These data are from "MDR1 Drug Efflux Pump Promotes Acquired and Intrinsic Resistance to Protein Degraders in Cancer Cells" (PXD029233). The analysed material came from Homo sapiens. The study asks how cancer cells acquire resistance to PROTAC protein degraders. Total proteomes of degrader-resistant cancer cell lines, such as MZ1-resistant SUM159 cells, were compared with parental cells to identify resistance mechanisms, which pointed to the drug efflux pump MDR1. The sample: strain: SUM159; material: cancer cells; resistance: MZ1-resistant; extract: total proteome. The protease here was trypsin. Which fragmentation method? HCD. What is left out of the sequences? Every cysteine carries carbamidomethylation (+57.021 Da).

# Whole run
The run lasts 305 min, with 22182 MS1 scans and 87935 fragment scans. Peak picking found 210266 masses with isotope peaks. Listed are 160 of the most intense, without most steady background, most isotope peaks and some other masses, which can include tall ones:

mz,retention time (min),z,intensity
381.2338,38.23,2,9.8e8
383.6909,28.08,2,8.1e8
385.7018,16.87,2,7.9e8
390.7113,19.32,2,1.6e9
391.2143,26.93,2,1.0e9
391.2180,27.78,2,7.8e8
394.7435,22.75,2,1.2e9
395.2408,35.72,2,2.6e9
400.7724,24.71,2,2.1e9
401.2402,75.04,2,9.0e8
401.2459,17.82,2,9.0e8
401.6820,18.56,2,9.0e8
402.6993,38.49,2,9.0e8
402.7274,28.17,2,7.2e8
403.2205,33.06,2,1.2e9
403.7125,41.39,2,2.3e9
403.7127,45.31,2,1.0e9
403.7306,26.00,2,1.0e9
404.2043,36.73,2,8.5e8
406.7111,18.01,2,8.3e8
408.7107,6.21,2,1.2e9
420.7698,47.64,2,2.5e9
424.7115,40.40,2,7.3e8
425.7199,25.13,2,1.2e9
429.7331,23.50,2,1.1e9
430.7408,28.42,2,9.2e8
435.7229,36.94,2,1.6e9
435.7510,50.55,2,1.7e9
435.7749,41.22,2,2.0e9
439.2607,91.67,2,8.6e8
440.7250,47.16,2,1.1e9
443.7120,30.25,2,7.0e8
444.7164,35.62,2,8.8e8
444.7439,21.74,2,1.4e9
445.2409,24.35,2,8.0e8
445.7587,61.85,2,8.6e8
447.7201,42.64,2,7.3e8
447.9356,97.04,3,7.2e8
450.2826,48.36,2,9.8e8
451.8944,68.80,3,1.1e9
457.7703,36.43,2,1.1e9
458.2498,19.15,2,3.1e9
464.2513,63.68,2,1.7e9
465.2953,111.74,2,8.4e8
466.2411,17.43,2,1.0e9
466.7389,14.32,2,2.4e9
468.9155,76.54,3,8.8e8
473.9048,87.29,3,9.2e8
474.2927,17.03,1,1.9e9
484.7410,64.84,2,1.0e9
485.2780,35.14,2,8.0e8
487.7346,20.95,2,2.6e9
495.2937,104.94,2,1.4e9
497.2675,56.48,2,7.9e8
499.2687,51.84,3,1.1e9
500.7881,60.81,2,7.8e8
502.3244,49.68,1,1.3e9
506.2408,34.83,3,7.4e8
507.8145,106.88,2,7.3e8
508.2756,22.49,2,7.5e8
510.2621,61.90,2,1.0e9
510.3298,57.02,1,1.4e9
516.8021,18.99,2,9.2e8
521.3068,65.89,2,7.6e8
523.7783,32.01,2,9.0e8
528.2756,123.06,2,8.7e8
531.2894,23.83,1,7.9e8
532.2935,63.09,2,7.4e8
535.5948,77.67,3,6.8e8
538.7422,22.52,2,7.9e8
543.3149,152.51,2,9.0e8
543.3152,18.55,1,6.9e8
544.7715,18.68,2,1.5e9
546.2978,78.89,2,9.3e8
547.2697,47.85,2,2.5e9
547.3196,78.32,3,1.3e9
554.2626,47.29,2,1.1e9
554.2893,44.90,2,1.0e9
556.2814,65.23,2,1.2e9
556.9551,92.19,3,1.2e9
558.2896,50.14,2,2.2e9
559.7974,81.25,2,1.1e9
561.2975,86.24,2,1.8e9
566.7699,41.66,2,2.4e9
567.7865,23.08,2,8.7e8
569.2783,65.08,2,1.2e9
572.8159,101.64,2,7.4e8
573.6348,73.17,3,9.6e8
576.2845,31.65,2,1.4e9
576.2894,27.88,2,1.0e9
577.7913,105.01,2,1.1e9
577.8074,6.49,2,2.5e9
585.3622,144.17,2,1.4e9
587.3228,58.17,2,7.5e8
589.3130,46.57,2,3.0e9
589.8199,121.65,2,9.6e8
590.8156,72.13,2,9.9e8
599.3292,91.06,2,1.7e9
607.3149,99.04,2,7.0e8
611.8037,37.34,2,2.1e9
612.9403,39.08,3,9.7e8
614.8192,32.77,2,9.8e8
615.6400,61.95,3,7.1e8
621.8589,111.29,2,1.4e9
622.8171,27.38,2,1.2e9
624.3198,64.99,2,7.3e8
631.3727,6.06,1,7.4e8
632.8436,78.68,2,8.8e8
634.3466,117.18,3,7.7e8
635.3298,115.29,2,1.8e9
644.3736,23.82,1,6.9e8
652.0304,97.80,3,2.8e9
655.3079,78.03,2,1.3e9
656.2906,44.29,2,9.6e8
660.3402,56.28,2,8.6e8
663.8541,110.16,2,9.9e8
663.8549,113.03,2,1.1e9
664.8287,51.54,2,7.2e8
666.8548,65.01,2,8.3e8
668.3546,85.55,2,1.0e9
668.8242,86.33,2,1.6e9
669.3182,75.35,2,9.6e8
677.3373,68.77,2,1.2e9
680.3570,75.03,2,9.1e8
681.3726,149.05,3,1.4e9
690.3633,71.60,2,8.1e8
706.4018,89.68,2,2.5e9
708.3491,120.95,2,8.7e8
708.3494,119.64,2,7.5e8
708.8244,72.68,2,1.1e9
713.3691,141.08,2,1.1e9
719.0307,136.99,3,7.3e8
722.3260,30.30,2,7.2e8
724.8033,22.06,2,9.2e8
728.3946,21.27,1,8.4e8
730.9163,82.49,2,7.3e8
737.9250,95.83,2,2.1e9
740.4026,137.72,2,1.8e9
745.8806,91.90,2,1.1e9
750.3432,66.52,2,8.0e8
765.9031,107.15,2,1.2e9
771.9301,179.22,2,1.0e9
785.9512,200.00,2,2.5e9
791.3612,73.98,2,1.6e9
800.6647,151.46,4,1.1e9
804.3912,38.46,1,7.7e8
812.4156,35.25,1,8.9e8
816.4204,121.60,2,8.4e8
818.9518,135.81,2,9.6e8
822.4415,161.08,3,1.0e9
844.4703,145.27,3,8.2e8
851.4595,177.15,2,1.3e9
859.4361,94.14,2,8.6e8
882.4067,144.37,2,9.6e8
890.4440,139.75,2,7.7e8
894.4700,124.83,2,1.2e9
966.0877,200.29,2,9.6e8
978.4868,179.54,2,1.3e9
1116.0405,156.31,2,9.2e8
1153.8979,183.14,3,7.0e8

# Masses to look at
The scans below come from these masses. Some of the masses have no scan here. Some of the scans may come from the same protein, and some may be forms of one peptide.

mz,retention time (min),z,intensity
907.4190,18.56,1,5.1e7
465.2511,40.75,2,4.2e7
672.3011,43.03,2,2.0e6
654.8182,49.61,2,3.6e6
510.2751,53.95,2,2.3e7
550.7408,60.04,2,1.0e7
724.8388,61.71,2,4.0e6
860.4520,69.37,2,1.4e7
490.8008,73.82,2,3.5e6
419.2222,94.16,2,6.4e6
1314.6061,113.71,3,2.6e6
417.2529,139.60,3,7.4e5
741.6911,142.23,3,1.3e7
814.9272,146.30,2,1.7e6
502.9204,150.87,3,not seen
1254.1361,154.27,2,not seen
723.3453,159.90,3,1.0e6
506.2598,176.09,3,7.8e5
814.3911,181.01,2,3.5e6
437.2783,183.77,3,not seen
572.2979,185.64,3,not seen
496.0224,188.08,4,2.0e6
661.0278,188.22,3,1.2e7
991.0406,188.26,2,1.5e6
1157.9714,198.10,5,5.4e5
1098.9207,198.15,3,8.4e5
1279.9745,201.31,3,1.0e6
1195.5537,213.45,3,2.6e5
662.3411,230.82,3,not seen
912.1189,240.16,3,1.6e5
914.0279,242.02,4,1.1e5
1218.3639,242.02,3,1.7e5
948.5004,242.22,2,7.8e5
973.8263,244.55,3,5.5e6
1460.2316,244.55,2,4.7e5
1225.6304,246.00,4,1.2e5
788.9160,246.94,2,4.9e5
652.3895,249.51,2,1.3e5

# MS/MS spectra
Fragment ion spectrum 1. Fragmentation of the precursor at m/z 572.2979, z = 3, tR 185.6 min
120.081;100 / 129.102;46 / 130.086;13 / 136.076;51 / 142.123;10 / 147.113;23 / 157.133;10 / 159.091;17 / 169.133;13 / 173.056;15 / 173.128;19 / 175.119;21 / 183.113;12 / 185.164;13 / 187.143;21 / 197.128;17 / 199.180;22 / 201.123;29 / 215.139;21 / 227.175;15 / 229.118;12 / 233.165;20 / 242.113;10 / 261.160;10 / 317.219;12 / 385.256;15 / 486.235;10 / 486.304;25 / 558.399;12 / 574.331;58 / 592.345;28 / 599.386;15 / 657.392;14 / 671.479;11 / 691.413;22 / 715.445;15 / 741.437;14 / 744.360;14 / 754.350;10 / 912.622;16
Top candidate: STAM[Oxidation]DTLSSLVFQLGK isolated at M+1 - 90%
Ion assignments: imm. F (120.081), y1-H2O (129.102), y1-NH3 (130.086), y1 (147.113), b3-H2O (242.113), y3 (317.219), y5 (592.345), y6 (691.413)

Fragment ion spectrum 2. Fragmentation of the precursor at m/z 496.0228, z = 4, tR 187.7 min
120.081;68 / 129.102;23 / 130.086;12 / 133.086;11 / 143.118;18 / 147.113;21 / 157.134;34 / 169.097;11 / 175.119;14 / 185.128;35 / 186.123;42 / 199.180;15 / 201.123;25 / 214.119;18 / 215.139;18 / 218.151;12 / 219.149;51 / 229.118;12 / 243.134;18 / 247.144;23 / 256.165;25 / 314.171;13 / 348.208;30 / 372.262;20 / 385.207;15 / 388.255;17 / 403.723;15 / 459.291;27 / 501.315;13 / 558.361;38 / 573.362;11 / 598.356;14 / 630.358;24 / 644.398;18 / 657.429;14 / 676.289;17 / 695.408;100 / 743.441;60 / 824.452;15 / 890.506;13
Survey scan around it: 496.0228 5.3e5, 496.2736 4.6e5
Top candidate: NVFDEAILAALEPPEPKK - 90%
Ion assignments: imm. F (120.081), y1-H2O (129.102), y1-NH3 (130.086), y1 (147.113), a2 (186.123), b2 (214.119), int(LAA) (256.165), int(EAI) (314.171), y6(2+) (348.208), y3 (372.262), int(AALE) (385.207), y7-H2O(2+) (403.723), y5 (598.356), b6 (676.289), y6 (695.408), y7 (824.452)

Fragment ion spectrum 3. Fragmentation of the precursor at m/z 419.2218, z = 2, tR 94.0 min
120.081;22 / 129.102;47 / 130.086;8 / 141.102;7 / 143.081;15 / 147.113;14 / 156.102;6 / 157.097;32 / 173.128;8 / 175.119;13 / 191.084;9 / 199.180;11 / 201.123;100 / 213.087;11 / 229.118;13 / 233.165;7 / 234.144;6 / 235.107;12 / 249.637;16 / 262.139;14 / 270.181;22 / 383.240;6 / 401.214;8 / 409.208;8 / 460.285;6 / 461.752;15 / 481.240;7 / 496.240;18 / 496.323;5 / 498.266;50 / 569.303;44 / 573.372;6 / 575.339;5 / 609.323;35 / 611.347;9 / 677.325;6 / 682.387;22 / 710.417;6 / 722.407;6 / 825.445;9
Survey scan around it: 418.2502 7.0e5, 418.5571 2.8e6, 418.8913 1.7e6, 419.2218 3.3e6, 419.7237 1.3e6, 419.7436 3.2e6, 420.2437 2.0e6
Top candidate: DILSFDK - 99%
Ion assignments: imm. F (120.081), y1-H2O (129.102), y1-NH3 (130.086), y1 (147.113), a2 (201.123), b2 (229.118), y2 (262.139), y3 (409.208), y4 (496.240), y5 (609.323), y6 (722.407)
Apparently also in the isolation window: ISMPDVDLHVK (3+), giving y3 (383.240), y4 (496.323), y5 (611.347), y6 (710.417), y7 (825.445)

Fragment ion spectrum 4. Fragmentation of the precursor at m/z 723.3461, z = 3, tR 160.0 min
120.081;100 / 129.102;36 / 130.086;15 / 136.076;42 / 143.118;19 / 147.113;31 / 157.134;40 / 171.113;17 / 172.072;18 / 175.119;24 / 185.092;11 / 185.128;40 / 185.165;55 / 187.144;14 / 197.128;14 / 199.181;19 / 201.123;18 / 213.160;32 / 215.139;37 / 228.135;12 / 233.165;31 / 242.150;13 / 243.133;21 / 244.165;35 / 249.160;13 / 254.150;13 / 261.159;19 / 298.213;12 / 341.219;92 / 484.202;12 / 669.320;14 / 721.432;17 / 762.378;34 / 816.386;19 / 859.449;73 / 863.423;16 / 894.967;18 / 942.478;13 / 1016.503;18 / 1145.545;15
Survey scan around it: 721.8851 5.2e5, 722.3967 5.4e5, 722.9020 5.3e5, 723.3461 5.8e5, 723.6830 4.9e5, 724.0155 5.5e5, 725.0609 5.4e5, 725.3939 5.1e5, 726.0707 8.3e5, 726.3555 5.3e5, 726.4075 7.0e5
Top candidate: VISEPGEAEVFM[Oxidation]TPEDFVR - 60%
Ion assignments: imm. F (120.081), y1 (175.119), a2 (185.165), b2 (213.160), int(PGEAE) (484.202), y6 (762.378), y7 (863.423)

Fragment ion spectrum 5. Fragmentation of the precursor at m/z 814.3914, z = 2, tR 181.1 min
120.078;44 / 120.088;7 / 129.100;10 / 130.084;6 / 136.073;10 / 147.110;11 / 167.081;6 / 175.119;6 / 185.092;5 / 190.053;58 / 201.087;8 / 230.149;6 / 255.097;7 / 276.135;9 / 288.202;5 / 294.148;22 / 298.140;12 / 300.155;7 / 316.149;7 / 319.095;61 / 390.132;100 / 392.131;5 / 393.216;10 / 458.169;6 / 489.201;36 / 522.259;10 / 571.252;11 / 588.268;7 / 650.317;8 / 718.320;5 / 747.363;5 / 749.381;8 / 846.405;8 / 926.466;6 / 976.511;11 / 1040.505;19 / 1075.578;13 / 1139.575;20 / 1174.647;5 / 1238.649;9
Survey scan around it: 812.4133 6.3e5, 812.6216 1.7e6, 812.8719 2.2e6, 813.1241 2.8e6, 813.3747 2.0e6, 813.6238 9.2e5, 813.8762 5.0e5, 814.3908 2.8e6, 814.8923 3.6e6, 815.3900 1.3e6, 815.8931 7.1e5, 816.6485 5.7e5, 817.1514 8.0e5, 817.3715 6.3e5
Top candidate: [Acetyl]-M[Oxidation]EAVVNLYQEVM[Oxidation]K - 99%
Ion assignments: imm. Y (136.073), y1 (147.110), b1 (190.053), int(EA) (201.087), y2-CH4SO (230.149), b2-CH4SO (255.097), y2 (294.148), int(EAV) (300.155), b2 (319.095), b3 (390.132), y3 (393.216), b4 (489.201), y4 (522.259), b5 (588.268), y5 (650.317), y6-CH4SO (749.381), y7 (926.466), y8-CH4SO (976.511), y8 (1040.505), y9-CH4SO (1075.578), y9 (1139.575), y10-CH4SO (1174.647), y10 (1238.649)

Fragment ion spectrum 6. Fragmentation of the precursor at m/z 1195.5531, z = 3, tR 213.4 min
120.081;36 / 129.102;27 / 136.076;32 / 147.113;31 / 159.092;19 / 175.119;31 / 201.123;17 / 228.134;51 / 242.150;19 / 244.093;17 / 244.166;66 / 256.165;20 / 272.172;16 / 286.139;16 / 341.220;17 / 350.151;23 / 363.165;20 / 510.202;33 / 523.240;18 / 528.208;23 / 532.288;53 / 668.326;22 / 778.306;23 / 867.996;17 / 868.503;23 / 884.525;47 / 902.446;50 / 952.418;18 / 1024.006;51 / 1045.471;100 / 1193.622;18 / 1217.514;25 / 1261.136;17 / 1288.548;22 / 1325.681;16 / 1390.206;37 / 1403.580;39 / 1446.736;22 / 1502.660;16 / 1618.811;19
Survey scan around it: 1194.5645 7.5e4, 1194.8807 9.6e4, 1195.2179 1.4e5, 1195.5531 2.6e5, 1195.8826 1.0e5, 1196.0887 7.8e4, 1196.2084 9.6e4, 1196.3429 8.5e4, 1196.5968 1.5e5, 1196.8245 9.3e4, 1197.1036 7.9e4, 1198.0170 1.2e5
Top candidate: EPATM[Oxidation]SWLEENVHEVLQAVDAGDPAVEACENR isolated at M+2 - 55%
Ion assignments: imm. W (159.092), y1 (175.119), int(DAG) (244.093), int(AVD) (286.139), int(VLQ) (341.220), y9(2+) (523.240), b5-H2O (528.208), y6 (778.306), y9 (1045.471), y11 (1217.514), y12 (1288.548), y13 (1403.580), y14 (1502.660)

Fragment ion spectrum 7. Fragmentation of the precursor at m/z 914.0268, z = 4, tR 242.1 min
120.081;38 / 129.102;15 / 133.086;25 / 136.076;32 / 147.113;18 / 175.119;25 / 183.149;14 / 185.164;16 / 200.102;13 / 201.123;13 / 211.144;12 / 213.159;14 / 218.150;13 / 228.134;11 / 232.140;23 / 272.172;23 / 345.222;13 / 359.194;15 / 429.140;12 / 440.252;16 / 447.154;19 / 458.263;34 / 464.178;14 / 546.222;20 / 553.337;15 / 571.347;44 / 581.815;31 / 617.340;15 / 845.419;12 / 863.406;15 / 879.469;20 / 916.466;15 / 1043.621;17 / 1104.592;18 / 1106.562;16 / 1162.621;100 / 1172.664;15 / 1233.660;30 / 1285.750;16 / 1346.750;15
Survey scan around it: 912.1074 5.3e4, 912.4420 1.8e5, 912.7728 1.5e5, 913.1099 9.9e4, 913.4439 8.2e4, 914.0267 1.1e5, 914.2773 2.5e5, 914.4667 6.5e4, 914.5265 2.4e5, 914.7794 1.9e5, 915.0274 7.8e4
Top candidate: VLSSAIPVAGAPLVTATTTAVSSVLLAPSVFQQTVTR - 60%
Ion assignments: imm. F (120.081), y1 (175.119), int(IP-CO) (183.149), a2 (185.164), int(AGA) (200.102), int(LS) (201.123), int(IP) (211.144), b2 (213.159), int(VAG) (228.134), int(LSSA) (359.194), b5-H2O (440.252), b5 (458.263), b6-H2O (553.337), b6 (571.347), y10(2+) (581.815), y11(2+) (617.340), y7 (879.469), y10 (1162.621), y11 (1233.660), y12 (1346.750)

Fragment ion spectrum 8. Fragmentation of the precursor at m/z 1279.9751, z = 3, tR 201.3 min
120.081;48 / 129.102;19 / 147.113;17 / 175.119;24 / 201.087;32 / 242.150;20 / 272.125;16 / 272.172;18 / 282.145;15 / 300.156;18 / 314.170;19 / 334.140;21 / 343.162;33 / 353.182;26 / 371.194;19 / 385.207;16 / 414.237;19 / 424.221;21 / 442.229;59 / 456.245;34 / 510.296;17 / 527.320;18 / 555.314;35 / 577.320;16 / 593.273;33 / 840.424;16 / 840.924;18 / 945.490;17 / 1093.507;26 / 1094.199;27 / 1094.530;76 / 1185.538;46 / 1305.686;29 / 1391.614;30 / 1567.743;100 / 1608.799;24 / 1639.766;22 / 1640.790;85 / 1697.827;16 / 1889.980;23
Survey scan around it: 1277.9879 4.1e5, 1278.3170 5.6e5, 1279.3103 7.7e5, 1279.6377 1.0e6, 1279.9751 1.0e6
Top candidate: EAVAALPPDVTTQSVM[Oxidation]GFDPLPPSDTIYSYVRPER isolated at M+3 - 60%
Ion assignments: imm. F (120.081), y1 (175.119), b2 (201.087), int(AVA) (242.150), b3-H2O (282.145), b3 (300.156), b4-H2O (353.182), b4 (371.194), a5 (414.237), b5-H2O (424.221), b5 (442.229), a6 (527.320), b6 (555.314), y14(2+) (840.424), y14(2+) 13C (840.924), y16(2+) (945.490), b16-H2O (1608.799), y29(2+) (1640.790), y16 (1889.980)

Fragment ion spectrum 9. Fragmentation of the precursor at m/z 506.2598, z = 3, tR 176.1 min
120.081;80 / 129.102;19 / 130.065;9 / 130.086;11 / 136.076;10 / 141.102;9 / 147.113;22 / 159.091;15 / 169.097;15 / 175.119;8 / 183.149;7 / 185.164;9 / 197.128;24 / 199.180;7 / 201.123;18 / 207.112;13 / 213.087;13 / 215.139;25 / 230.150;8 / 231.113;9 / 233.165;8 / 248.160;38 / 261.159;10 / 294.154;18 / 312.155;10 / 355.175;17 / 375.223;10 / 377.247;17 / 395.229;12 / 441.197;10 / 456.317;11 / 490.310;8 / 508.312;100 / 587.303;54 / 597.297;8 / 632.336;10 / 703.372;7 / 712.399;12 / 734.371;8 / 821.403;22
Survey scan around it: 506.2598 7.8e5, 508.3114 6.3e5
Top candidate: ELPAWVSFPDVEK - 99%
Ion assignments: imm. F (120.081), y1-H2O (129.102), y1-NH3 (130.086), y1 (147.113), imm. W (159.091), a2 (215.139), y5(2+) (294.154), int(PDV) (312.155), int(PAW) (355.175), y3 (375.223), int(PDVE) (441.197), y5 (587.303), b5 (597.297), y6 (734.371), y7 (821.403)

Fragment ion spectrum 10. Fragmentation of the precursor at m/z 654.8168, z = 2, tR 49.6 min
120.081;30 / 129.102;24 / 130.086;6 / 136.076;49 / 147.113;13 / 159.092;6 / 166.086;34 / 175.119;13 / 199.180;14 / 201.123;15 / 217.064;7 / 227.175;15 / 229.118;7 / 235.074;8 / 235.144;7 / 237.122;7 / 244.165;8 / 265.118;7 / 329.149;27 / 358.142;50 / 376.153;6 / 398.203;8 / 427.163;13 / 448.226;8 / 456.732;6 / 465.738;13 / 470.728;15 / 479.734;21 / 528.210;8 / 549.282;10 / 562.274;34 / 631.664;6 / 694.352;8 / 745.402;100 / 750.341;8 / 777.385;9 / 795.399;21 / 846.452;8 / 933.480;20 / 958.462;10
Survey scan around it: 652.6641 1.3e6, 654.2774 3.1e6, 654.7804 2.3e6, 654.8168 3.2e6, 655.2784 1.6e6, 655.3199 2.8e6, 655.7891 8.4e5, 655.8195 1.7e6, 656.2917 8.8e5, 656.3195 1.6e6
Top candidate: EVM[Oxidation]STPVTCLR - 99%
Ion assignments: y1 (175.119), a2 (201.123), b2 (229.118), b3-H2O (358.142), b3 (376.153), y4 (549.282), y6 (745.402), y7 (846.452), y8 (933.480)

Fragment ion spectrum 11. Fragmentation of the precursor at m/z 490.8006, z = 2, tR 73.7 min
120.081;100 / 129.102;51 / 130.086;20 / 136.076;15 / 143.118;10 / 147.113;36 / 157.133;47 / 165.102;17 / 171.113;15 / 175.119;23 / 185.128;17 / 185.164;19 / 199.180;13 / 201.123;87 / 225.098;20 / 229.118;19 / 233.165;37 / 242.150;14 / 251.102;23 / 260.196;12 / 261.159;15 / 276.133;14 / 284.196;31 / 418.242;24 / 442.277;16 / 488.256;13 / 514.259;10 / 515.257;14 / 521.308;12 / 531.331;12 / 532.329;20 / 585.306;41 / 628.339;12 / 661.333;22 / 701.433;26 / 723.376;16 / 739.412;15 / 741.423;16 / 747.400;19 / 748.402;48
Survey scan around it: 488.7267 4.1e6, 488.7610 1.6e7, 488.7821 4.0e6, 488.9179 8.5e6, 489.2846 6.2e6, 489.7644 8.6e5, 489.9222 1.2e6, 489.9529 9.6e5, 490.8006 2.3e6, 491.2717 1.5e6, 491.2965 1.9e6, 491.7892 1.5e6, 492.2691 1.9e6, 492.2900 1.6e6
Top candidate: KLQHDVLK - 75%; KIGGIFAFK - 5%
The evidence is split between these peptides.
Ion assignments (first sequence): y1-H2O (129.102), y1-NH3 (130.086), y1 (147.113), y2 (260.196), y7-NH3(2+) (418.242), y6 (739.412)

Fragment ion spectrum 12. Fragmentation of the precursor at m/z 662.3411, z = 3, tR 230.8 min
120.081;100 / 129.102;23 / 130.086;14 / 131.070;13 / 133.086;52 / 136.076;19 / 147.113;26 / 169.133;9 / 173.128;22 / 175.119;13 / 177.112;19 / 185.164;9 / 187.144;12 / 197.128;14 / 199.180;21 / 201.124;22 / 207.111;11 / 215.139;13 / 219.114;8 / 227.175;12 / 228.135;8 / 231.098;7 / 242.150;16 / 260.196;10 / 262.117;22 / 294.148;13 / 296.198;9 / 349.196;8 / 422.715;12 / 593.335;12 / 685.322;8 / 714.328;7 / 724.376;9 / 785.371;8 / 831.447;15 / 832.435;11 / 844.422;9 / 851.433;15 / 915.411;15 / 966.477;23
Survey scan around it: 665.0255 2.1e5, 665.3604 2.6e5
Top candidate: IQDVLQM[Oxidation]LLTEYLDM[Oxidation]K - 90%
Ion assignments: y1-H2O (129.102), y1-NH3 (130.086), imm. Y (136.076), y1 (147.113), b2 (242.150), y2 (294.148), y5 (685.322), b7 (844.422), y7 (915.411)

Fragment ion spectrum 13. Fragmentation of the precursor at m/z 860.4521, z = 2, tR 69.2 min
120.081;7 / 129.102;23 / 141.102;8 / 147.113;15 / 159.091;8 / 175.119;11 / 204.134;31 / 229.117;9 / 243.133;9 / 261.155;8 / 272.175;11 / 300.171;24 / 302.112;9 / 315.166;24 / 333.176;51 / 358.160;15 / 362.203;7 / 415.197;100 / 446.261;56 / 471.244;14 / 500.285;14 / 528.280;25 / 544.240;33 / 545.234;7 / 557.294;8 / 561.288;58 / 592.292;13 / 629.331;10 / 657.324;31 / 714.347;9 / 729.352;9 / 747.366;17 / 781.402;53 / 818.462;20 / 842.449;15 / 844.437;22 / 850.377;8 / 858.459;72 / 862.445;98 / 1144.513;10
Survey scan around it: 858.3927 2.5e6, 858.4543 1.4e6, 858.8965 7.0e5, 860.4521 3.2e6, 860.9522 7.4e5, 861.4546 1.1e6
Top candidate: KSEEVFQLQEQINK - 60%
Ion assignments: imm. F (120.081), y1-H2O (129.102), y1 (147.113), y2 (261.155)

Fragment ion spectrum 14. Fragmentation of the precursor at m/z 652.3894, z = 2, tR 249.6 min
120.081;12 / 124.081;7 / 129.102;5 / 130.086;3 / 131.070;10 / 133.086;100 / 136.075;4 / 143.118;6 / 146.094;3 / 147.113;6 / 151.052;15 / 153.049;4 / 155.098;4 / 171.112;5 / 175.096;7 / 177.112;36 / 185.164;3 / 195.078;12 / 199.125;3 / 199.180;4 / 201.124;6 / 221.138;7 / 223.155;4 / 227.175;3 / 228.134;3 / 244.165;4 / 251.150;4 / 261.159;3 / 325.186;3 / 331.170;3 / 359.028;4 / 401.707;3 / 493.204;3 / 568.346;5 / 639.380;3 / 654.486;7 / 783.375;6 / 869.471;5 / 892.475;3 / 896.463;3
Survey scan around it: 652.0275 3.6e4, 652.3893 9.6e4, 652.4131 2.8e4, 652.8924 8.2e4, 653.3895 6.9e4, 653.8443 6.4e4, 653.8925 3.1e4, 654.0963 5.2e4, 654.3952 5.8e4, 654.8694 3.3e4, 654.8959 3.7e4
Top candidate: not identified

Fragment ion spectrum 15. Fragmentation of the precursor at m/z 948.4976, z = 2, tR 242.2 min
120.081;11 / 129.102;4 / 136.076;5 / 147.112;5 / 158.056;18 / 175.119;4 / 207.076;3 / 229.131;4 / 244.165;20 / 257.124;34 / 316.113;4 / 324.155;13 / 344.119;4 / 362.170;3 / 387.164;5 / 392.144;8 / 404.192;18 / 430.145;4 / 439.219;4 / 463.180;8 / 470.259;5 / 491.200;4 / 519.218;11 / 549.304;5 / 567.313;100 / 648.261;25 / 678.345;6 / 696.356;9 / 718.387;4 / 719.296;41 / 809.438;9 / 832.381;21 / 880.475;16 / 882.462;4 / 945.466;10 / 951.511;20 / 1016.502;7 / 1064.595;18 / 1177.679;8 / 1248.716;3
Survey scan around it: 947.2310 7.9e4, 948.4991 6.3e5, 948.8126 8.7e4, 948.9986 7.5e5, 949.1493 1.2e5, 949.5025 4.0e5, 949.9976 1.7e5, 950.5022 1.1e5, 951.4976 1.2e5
Top candidate: [Carbamyl]-NVFDEAILAALEPPEPK - 90%
Ion assignments: imm. F (120.081), y1-H2O (129.102), y1 (147.112), b1 (158.056), a2 (229.131), y2 (244.165), b2 (257.124), int(DEA) (316.113), int(EPP) (324.155), int(VFD) (362.170), b3-NH3 (387.164), int(FDE) (392.144), b3 (404.192), int(FDEA) (463.180), y4 (470.259), b4 (519.218), y5-H2O (549.304), y5 (567.313), b5 (648.261), y6-H2O (678.345), y6 (696.356), b6 (719.296), y7 (809.438), b7 (832.381), y8 (880.475), b8 (945.466), y9 (951.511), b9 (1016.502), y10 (1064.595), y11 (1177.679), y12 (1248.716)

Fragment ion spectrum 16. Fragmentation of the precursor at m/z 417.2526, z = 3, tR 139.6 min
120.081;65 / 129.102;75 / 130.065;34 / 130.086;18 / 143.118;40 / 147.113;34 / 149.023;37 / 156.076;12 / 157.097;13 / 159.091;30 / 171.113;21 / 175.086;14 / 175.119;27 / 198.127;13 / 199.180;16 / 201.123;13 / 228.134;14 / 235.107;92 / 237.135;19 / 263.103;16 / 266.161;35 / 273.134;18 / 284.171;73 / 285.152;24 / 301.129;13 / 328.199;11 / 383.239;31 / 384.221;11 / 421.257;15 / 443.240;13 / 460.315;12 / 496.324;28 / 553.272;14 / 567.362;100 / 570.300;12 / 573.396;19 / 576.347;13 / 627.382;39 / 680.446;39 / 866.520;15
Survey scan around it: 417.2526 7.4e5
Top candidate: VGLNWLALVHK - 99%
Ion assignments: a2 (129.102), y1-NH3 (130.086), int(GL-CO) (143.118), y1 (147.113), b2 (157.097), imm. W (159.091), int(GL) (171.113), int(LN) (228.134), int(VH) (237.135), y2-H2O (266.161), int(NW-CO) (273.134), y2 (284.171), int(NW) (301.129), y3 (383.239), b4 (384.221), int(ALVH) (421.257), y4 (496.324), b5-NH3 (553.272), y5 (567.362), b5 (570.300), y6 (680.446), y7 (866.520)

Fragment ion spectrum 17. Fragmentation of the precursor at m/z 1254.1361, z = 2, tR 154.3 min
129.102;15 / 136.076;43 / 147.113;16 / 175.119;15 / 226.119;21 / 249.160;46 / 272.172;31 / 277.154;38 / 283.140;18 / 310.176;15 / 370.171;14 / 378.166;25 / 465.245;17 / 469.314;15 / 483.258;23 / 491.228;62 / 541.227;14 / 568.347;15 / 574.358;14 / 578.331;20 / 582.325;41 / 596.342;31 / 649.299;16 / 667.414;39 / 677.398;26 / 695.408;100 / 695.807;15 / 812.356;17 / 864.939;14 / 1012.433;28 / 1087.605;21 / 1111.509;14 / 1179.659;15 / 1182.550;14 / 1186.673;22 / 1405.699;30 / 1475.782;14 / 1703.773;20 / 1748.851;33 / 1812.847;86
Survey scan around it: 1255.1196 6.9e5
Top candidate: LPQGSLVPYM[Oxidation]PNAVEQASEAVYK - 90%
Ion assignments: y1-H2O (129.102), imm. Y (136.076), y1 (147.113), int(PQG) (283.140), y2 (310.176), int(PQGS) (370.171), b5-H2O (465.245), b5 (483.258), a6 (568.347), b6-H2O (578.331), int(PQGSLV) (582.325), b6 (596.342), a7 (667.414), b7-H2O (677.398), b7 (695.408), y13 (1405.699), y16-CH4SO (1748.851), y16 (1812.847)

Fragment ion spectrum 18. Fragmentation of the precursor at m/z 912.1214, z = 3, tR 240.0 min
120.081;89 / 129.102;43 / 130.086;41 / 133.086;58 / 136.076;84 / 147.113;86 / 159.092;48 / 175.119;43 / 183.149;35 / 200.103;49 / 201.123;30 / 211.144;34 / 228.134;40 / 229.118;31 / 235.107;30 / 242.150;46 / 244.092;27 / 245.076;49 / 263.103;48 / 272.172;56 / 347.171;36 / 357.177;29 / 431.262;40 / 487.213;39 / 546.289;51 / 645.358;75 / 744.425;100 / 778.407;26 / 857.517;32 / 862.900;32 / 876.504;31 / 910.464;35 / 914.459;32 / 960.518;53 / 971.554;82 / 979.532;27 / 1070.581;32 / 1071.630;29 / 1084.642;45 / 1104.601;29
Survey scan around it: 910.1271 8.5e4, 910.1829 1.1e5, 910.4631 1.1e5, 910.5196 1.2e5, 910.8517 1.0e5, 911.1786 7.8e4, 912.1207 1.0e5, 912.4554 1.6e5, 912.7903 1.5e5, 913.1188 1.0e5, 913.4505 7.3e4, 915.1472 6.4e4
Top candidate: QYYEM[Oxidation]LYNTADELLNLVVDQGVK - 90%
Ion assignments: y1-H2O (129.102), y1-NH3 (130.086), imm. Y (136.076), y1 (147.113), y4 (431.262), y5 (546.289), y6 (645.358), y7 (744.425), y8 (857.517), y9 (971.554), y10 (1084.642)

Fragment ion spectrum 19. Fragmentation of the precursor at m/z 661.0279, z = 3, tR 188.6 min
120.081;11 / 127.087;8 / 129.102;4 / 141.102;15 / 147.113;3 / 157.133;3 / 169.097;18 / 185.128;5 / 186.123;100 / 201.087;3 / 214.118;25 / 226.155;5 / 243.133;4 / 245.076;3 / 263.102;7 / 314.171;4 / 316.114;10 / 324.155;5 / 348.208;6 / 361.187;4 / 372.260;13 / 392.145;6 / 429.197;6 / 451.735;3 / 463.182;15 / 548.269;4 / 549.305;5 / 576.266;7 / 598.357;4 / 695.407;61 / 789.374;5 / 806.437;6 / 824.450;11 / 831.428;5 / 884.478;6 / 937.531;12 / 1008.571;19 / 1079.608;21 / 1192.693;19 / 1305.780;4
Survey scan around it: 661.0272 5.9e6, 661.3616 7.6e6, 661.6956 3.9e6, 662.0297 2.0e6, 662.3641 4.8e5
The same neutral mass as scan 2, at another charge. Shared peaks include that scan's b2, y1, y3, y5, y6, y6(2+) and y7.
Top candidate: NVFDEAILAALEPPEPKK - 99%
Ion assignments: imm. F (120.081), y1-H2O (129.102), y1 (147.113), int(AI-CO) (157.133), int(AI) (185.128), a2 (186.123), int(EA) (201.087), b2 (214.118), int(PK) (226.155), int(LE) (243.133), int(DE) (245.076), int(FD) (263.102), int(EAI) (314.171), int(DEA) (316.114), int(EPP) (324.155), y6(2+) (348.208), b3 (361.187), y3 (372.260), int(FDE) (392.145), int(DEAI) (429.197), int(FDEA) (463.182), int(PPEPK) (549.305), y5 (598.357), y6 (695.407), b7 (789.374), y7-H2O (806.437), y7 (824.450), y16(2+) (884.478), y8 (937.531), y9 (1008.571), y10 (1079.608), y11 (1192.693), y12 (1305.780)

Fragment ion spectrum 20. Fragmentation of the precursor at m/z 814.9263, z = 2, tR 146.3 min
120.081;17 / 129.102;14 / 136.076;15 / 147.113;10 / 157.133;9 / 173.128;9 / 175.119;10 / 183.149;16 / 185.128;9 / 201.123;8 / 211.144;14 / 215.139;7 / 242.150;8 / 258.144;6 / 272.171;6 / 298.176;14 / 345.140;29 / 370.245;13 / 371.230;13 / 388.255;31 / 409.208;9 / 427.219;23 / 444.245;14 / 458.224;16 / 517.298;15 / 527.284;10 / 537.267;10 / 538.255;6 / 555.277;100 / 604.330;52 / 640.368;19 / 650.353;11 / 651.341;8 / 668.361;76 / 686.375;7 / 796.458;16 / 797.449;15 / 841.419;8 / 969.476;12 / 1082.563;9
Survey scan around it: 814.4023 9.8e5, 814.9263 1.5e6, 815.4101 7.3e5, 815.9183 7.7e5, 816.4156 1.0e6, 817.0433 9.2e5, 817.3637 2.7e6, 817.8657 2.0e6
Top candidate: ALQSFIQAYATYPR - 90%
Ion assignments: imm. F (120.081), imm. Y (136.076), a2 (157.133), y1 (175.119), b2 (185.128), y2 (272.171), y7 (841.419), y8 (969.476), y9 (1082.563)

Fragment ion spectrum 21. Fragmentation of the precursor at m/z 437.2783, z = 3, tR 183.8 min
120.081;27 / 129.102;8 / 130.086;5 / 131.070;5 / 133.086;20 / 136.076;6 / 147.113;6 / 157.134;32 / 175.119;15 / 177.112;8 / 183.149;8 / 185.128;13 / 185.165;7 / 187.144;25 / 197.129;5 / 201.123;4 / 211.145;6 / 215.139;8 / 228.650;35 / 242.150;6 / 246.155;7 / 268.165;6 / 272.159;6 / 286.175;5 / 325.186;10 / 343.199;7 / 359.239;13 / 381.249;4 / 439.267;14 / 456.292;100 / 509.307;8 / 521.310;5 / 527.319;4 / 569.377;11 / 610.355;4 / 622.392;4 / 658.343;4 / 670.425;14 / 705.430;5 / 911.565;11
Top candidate: ALTLGALTLPLAR - 99%
Ion assignments: a2 (157.134), y1 (175.119), int(LP-CO) (183.149), b2 (185.128), int(LT-CO) (187.144), int(LT-H2O) (197.129), int(LP) (211.145), int(LT) (215.139), y4(2+) (228.650), int(LGA) (242.150), y2 (246.155), b3-H2O (268.165), int(TLG) (272.159), b3 (286.175), int(TLGA) (343.199), y3 (359.239), b4-H2O (381.249), y4-NH3 (439.267), y4 (456.292), b6-H2O (509.307), b6 (527.319), y5 (569.377), b7-H2O (622.392), y6 (670.425), y9 (911.565)

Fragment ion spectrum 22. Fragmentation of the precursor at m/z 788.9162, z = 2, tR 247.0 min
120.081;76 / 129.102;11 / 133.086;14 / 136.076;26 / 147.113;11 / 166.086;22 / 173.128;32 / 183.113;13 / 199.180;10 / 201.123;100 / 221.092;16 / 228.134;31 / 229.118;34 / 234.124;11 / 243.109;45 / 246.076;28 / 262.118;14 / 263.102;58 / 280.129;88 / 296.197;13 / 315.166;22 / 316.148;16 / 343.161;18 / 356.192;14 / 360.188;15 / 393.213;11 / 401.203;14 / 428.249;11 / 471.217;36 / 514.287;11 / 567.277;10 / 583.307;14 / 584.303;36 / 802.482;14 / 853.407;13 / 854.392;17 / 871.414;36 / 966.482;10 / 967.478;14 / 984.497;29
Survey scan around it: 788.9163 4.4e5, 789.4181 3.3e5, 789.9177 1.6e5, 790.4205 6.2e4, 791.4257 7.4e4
Top candidate: DINQLSEALLSLNF - 99%
Ion assignments: imm. F (120.081), y1 (166.086), a2 (201.123), int(IN) (228.134), b2 (229.118), int(NQ) (243.109), y2-H2O (262.118), y2-NH3 (263.102), y2 (280.129), a3 (315.166), b3 (343.161), int(INQ) (356.192), y3 (393.213), int(LSEA) (401.203), int(LSLN) (428.249), b4 (471.217), b5-NH3 (567.277), b5 (584.303), b8-H2O (853.407), b8-NH3 (854.392), b8 (871.414), b9-H2O (966.482), b9-NH3 (967.478), b9 (984.497)

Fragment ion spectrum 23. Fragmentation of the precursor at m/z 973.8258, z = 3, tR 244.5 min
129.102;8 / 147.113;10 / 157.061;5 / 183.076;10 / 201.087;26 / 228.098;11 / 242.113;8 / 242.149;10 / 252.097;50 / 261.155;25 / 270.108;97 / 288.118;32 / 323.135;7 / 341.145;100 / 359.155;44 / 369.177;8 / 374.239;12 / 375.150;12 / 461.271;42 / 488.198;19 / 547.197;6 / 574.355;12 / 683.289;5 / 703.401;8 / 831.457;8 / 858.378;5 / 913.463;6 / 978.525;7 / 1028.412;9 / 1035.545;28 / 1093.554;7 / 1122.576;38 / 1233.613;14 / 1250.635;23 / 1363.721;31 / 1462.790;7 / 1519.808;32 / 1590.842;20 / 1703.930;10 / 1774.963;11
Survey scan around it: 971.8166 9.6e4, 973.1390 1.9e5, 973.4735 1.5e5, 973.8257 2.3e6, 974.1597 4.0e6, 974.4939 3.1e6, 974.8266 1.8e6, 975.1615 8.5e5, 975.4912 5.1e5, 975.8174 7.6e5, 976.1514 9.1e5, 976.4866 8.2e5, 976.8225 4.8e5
Top candidate: [Acetyl]-ASSAEGDEGTVVALAGVLQSGFQELSLNK - 99%
Ion assignments: y1-H2O (129.102), y1 (147.113), b2-H2O (183.076), b2 (201.087), int(LQ) (242.149), y2 (261.155), b3-H2O (270.108), b3 (288.118), b4-H2O (341.145), b4 (359.155), y3 (374.239), int(SSAE) (375.150), y4 (461.271), b5 (488.198), y5 (574.355), y6 (703.401), y7 (831.457), y8 (978.525), b11-H2O (1028.412), y9 (1035.545), y10 (1122.576), y11-NH3 (1233.613), y11 (1250.635), y12 (1363.721), y13 (1462.790), y14 (1519.808), y15 (1590.842), y16 (1703.930), y17 (1774.963)

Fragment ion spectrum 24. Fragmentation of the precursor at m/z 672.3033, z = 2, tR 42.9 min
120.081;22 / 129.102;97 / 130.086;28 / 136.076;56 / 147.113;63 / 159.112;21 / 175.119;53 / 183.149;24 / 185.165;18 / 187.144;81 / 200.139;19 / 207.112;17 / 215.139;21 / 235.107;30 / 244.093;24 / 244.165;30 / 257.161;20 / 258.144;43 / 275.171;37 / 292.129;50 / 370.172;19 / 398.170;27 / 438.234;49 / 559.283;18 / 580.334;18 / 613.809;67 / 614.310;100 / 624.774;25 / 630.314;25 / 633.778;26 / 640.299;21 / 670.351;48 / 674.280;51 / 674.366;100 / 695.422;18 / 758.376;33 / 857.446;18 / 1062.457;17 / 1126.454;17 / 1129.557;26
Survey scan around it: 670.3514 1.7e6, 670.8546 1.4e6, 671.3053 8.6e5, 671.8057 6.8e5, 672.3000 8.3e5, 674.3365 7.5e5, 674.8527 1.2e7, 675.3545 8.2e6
Top candidate: DDTHYFVM[Oxidation]TAK - 60%
Ion assignments: imm. F (120.081), y1-H2O (129.102), y1-NH3 (130.086), imm. Y (136.076), y1 (147.113), y2-H2O (200.139), precursor-CH4SO(2+) (640.299), b9-CH4SO (1062.457), b9 (1126.454)

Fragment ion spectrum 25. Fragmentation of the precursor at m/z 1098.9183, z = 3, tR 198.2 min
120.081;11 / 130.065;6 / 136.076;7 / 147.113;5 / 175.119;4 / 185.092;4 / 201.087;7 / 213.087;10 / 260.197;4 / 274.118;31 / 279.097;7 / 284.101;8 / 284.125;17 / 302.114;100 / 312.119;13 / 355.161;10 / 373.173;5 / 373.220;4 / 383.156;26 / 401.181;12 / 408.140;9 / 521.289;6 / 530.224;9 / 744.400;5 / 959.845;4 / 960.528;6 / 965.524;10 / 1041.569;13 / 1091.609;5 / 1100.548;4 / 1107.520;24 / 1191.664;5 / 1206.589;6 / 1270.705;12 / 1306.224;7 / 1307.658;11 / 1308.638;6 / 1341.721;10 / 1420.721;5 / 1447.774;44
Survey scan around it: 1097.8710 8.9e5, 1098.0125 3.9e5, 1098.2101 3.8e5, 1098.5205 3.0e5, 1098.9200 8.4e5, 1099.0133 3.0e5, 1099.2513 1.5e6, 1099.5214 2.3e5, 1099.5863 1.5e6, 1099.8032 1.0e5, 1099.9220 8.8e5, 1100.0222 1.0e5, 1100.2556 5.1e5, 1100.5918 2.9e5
Top candidate: DWVPDAAGTSLYVRPVLIGNEPSLGVSQPTR - 90%
Ion assignments: imm. Y (136.076), y1 (175.119), int(PS) (185.092), int(PD) (213.087), a2 (274.118), b2-H2O (284.101), int(PDA) (284.125), b2 (302.114), int(PDAA) (355.161), y3 (373.220), b3 (401.181), y10(2+) (521.289), y7 (744.400), y18(2+) (960.528), y28(3+) (965.524), y10 (1041.569), y20(2+) (1091.609), y22(2+) (1191.664), y24(2+) (1270.705), y25(2+) (1306.224), y26(2+) (1341.721), y28(2+) (1447.774)

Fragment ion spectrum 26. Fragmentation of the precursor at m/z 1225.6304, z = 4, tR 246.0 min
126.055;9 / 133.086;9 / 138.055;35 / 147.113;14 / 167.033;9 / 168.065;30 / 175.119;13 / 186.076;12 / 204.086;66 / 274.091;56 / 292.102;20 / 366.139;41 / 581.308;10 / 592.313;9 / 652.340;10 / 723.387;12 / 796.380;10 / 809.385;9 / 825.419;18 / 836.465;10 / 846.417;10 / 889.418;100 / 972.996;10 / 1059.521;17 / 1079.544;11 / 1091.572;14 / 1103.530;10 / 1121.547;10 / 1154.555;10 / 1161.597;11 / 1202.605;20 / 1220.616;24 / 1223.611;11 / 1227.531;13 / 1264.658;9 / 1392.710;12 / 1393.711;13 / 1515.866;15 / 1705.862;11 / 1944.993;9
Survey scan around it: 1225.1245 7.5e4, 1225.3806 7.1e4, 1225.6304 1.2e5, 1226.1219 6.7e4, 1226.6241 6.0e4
Top candidate: no peptide assigned

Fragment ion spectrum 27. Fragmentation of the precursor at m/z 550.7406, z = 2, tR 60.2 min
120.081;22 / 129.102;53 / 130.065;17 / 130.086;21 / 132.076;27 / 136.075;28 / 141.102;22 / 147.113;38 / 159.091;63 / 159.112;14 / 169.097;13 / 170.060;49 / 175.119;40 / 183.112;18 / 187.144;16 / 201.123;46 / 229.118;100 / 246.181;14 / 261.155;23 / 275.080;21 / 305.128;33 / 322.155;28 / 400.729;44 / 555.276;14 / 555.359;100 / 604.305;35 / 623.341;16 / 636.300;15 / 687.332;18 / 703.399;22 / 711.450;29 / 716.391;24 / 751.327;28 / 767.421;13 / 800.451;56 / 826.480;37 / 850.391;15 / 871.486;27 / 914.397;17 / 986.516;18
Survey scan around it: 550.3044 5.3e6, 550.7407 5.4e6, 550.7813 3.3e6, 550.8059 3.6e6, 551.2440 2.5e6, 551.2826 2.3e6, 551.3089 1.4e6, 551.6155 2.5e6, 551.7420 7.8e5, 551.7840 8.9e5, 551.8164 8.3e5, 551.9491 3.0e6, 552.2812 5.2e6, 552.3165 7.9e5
Top candidate: WYDLM[Oxidation]DNK - 99%
Ion assignments: y1-H2O (129.102), y1-NH3 (130.086), imm. Y (136.075), y1 (147.113), imm. W (159.091), y2 (261.155), a2 (322.155), y5 (636.300), y6-CH4SO (687.332), y6 (751.327), y7-CH4SO (850.391), y7 (914.397)

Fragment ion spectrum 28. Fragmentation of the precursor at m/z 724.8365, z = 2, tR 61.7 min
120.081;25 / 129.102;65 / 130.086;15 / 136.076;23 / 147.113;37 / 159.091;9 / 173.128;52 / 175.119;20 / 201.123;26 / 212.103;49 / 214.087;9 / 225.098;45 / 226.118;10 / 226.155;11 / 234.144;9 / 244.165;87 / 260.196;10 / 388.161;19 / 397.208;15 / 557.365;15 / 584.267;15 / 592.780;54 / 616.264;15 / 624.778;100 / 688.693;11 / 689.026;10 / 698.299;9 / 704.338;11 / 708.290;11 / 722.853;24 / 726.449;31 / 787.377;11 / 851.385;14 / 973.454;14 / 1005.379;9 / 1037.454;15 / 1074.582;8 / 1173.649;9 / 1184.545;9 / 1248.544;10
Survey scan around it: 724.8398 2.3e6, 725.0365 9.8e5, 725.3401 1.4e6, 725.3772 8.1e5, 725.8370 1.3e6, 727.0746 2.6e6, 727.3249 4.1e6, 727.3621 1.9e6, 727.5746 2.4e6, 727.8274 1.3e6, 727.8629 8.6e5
Top candidate: SLPNWM[Oxidation]NM[Oxidation]AQPK - 99%
Ion assignments: y1-H2O (129.102), y1-NH3 (130.086), y1 (147.113), imm. W (159.091), a2 (173.128), b2 (201.123), int(PN) (212.103), int(QP) (226.118), y2-H2O (226.155), y2 (244.165), y10-CH4SO(2+) (592.780), y10-NH3(2+) (616.264), y10(2+) (624.778), y6 (704.338), y7-CH4SO (787.377), y8-CH4SO (973.454), y8 (1037.454), y10-CH4SO (1184.545), y10 (1248.544)

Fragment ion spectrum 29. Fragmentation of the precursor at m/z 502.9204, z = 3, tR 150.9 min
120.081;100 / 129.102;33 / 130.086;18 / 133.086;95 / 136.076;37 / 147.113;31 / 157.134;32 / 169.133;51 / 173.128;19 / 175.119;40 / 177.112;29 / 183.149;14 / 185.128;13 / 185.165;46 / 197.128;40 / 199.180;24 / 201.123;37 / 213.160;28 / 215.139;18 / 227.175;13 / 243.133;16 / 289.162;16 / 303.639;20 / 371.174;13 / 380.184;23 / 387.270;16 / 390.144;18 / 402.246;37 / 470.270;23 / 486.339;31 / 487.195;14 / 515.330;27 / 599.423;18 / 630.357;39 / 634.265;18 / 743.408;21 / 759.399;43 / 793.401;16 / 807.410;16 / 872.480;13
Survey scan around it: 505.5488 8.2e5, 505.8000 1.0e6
Top candidate: QM[Oxidation]NPFIEDILNR isolated at M+1 - 99%
Ion assignments: imm. F (120.081), y1 (175.119), y2 (289.162), b3 (390.144), y3 (402.246), b4 (487.195), y4 (515.330), y5 (630.357), b5 (634.265), y6 (759.399), y7 (872.480)

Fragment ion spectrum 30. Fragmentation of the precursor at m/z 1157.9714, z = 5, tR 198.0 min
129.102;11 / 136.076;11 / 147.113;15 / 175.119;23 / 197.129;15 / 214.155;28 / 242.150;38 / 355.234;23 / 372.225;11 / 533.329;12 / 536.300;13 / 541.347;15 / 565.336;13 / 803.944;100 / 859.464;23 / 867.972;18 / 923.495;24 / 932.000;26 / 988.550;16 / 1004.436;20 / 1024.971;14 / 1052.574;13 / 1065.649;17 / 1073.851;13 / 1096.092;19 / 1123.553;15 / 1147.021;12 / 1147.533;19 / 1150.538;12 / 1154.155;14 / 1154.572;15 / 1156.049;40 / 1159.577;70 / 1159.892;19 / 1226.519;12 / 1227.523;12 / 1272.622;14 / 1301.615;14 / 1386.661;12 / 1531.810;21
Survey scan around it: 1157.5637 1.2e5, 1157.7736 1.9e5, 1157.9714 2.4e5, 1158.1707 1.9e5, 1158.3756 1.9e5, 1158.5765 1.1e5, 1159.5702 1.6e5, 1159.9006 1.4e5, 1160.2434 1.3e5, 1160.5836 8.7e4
Top candidate: unidentified

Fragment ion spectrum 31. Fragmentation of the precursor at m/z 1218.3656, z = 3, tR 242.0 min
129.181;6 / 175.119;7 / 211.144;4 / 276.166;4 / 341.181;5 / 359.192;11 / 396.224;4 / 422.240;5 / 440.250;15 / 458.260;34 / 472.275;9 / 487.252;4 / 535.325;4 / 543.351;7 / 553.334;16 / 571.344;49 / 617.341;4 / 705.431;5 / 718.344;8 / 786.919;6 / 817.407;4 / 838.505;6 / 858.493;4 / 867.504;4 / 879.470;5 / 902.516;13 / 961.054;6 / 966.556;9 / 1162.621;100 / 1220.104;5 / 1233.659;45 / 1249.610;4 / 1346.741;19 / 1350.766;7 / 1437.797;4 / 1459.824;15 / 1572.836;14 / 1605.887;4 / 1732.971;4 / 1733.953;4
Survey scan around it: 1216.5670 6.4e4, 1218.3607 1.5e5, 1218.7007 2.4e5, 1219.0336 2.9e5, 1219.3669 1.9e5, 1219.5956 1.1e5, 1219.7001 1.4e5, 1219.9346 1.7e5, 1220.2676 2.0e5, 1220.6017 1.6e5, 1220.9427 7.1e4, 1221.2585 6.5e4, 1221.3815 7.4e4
Top candidate: VLSSAIPVAGAPLVTATTTAVSSVLLAPSVFQQTVTR - 90%
Ion assignments: y1 (175.119), int(IP) (211.144), y2 (276.166), int(LSSA) (359.192), int(PVAGA) (396.224), b5-H2O (440.250), b5 (458.260), a6 (543.351), b6-H2O (553.334), b6 (571.344), b9 (838.505), y7 (879.470), b11 (966.556), y10 (1162.621), y11 (1233.659), y12 (1346.741), y13 (1459.824), y16 (1732.971)

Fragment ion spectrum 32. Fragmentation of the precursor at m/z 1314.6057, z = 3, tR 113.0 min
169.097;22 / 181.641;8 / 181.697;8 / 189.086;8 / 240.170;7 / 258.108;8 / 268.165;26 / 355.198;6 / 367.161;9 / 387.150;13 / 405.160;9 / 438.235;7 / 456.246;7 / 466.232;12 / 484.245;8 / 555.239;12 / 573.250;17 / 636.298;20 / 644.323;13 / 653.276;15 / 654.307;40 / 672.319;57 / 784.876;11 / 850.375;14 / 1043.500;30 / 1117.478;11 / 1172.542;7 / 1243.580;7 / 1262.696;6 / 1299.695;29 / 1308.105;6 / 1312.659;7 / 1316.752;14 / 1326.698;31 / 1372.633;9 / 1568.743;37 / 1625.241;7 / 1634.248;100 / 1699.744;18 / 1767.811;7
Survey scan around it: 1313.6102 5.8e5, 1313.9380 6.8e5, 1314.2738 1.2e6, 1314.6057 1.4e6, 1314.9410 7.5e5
Top candidate: no peptide assigned
A peptide near this m/z would explain some peaks: STSEPAVPPEEAEPHTEPEEQVPVEAEPQNIEDEAK (3+), giving b2 (189.086), b4 (405.160), b6 (573.250), b7 (672.319), y9 (1043.500), y10 (1172.542), y11 (1243.580), y14 (1568.743)

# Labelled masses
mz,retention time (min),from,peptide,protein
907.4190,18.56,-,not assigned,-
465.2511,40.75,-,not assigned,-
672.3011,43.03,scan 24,DDTHYFVM[Oxidation]TAK (uncertain),"MICAL3 (or a close relative), if the peptide is right"
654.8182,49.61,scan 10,EVM[Oxidation]STPVTCLR,CLCN7
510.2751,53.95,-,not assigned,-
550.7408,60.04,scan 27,WYDLM[Oxidation]DNK,ESYT1
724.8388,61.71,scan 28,SLPNWM[Oxidation]NM[Oxidation]AQPK,EXOC4
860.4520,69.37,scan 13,KSEEVFQLQEQINK (uncertain),"GOLGB1, if the peptide is right"
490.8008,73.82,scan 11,KLQHDVLK (uncertain),"MICU1, if the peptide is right"
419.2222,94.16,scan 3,DILSFDK,SAFB2
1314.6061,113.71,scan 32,not assigned,-
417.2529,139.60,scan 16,VGLNWLALVHK,SMARCAD1
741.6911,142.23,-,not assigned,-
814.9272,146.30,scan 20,ALQSFIQAYATYPR,DDX31
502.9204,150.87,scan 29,QM[Oxidation]NPFIEDILNR isolated at M+1,XPOT
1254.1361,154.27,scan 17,LPQGSLVPYM[Oxidation]PNAVEQASEAVYK,FLAD1
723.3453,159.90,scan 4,VISEPGEAEVFM[Oxidation]TPEDFVR (uncertain),"MICU1, if the peptide is right"
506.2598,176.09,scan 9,ELPAWVSFPDVEK,ESYT1
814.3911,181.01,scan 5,[Acetyl]-M[Oxidation]EAVVNLYQEVM[Oxidation]K,ELOVL1
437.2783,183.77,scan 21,ALTLGALTLPLAR,ESYT1
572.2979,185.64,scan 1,STAM[Oxidation]DTLSSLVFQLGK isolated at M+1,MTOR
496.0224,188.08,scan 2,NVFDEAILAALEPPEPKK,CDC42
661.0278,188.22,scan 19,NVFDEAILAALEPPEPKK,CDC42
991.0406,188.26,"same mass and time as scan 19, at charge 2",NVFDEAILAALEPPEPKK,CDC42
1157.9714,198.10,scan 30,not assigned,-
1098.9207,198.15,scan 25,DWVPDAAGTSLYVRPVLIGNEPSLGVSQPTR,BCAT2
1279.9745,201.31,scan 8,EAVAALPPDVTTQSVM[Oxidation]GFDPLPPSDTIYSYVRPER isolated at M+3 (uncertain),"TCF25, if the peptide is right"
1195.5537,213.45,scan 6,EPATM[Oxidation]SWLEENVHEVLQAVDAGDPAVEACENR isolated at M+2 (uncertain),"TCF25, if the peptide is right"
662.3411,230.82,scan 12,IQDVLQM[Oxidation]LLTEYLDM[Oxidation]K,EXOC4
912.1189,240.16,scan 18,QYYEM[Oxidation]LYNTADELLNLVVDQGVK,EXOC4
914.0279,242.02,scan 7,VLSSAIPVAGAPLVTATTTAVSSVLLAPSVFQQTVTR (uncertain),"DCP1A, if the peptide is right"
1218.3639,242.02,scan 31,VLSSAIPVAGAPLVTATTTAVSSVLLAPSVFQQTVTR,DCP1A
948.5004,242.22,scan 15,[Carbamyl]-NVFDEAILAALEPPEPK,CDC42
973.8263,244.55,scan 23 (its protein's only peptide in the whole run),[Acetyl]-ASSAEGDEGTVVALAGVLQSGFQELSLNK,LPCAT3 (rests on one peptide)
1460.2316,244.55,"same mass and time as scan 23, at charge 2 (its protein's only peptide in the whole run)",[Acetyl]-ASSAEGDEGTVVALAGVLQSGFQELSLNK,LPCAT3 (rests on one peptide)
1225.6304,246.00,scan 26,not assigned,-
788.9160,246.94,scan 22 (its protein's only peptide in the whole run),DINQLSEALLSLNF,KHNYN (rests on one peptide)
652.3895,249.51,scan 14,not assigned,-

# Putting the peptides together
- Scans 2, 15 and 19: 2 peptides of Cell division control protein 42 homolog (CDC42, P60953). These scans cover residues 167-184 of its 191 residues.
- Scans 9, 21 and 27: 3 peptides of Extended synaptotagmin-1 (ESYT1, Q9BSJ8). These scans cover residues 126-138, 551-563 and 1092-1099 of its 1104 residues.
- Scans 12, 18 and 28: 3 peptides of Exocyst complex component 4 (EXOC4, Q96A65). These scans cover residues 389-404, 651-662 and 897-919 of its 974 residues.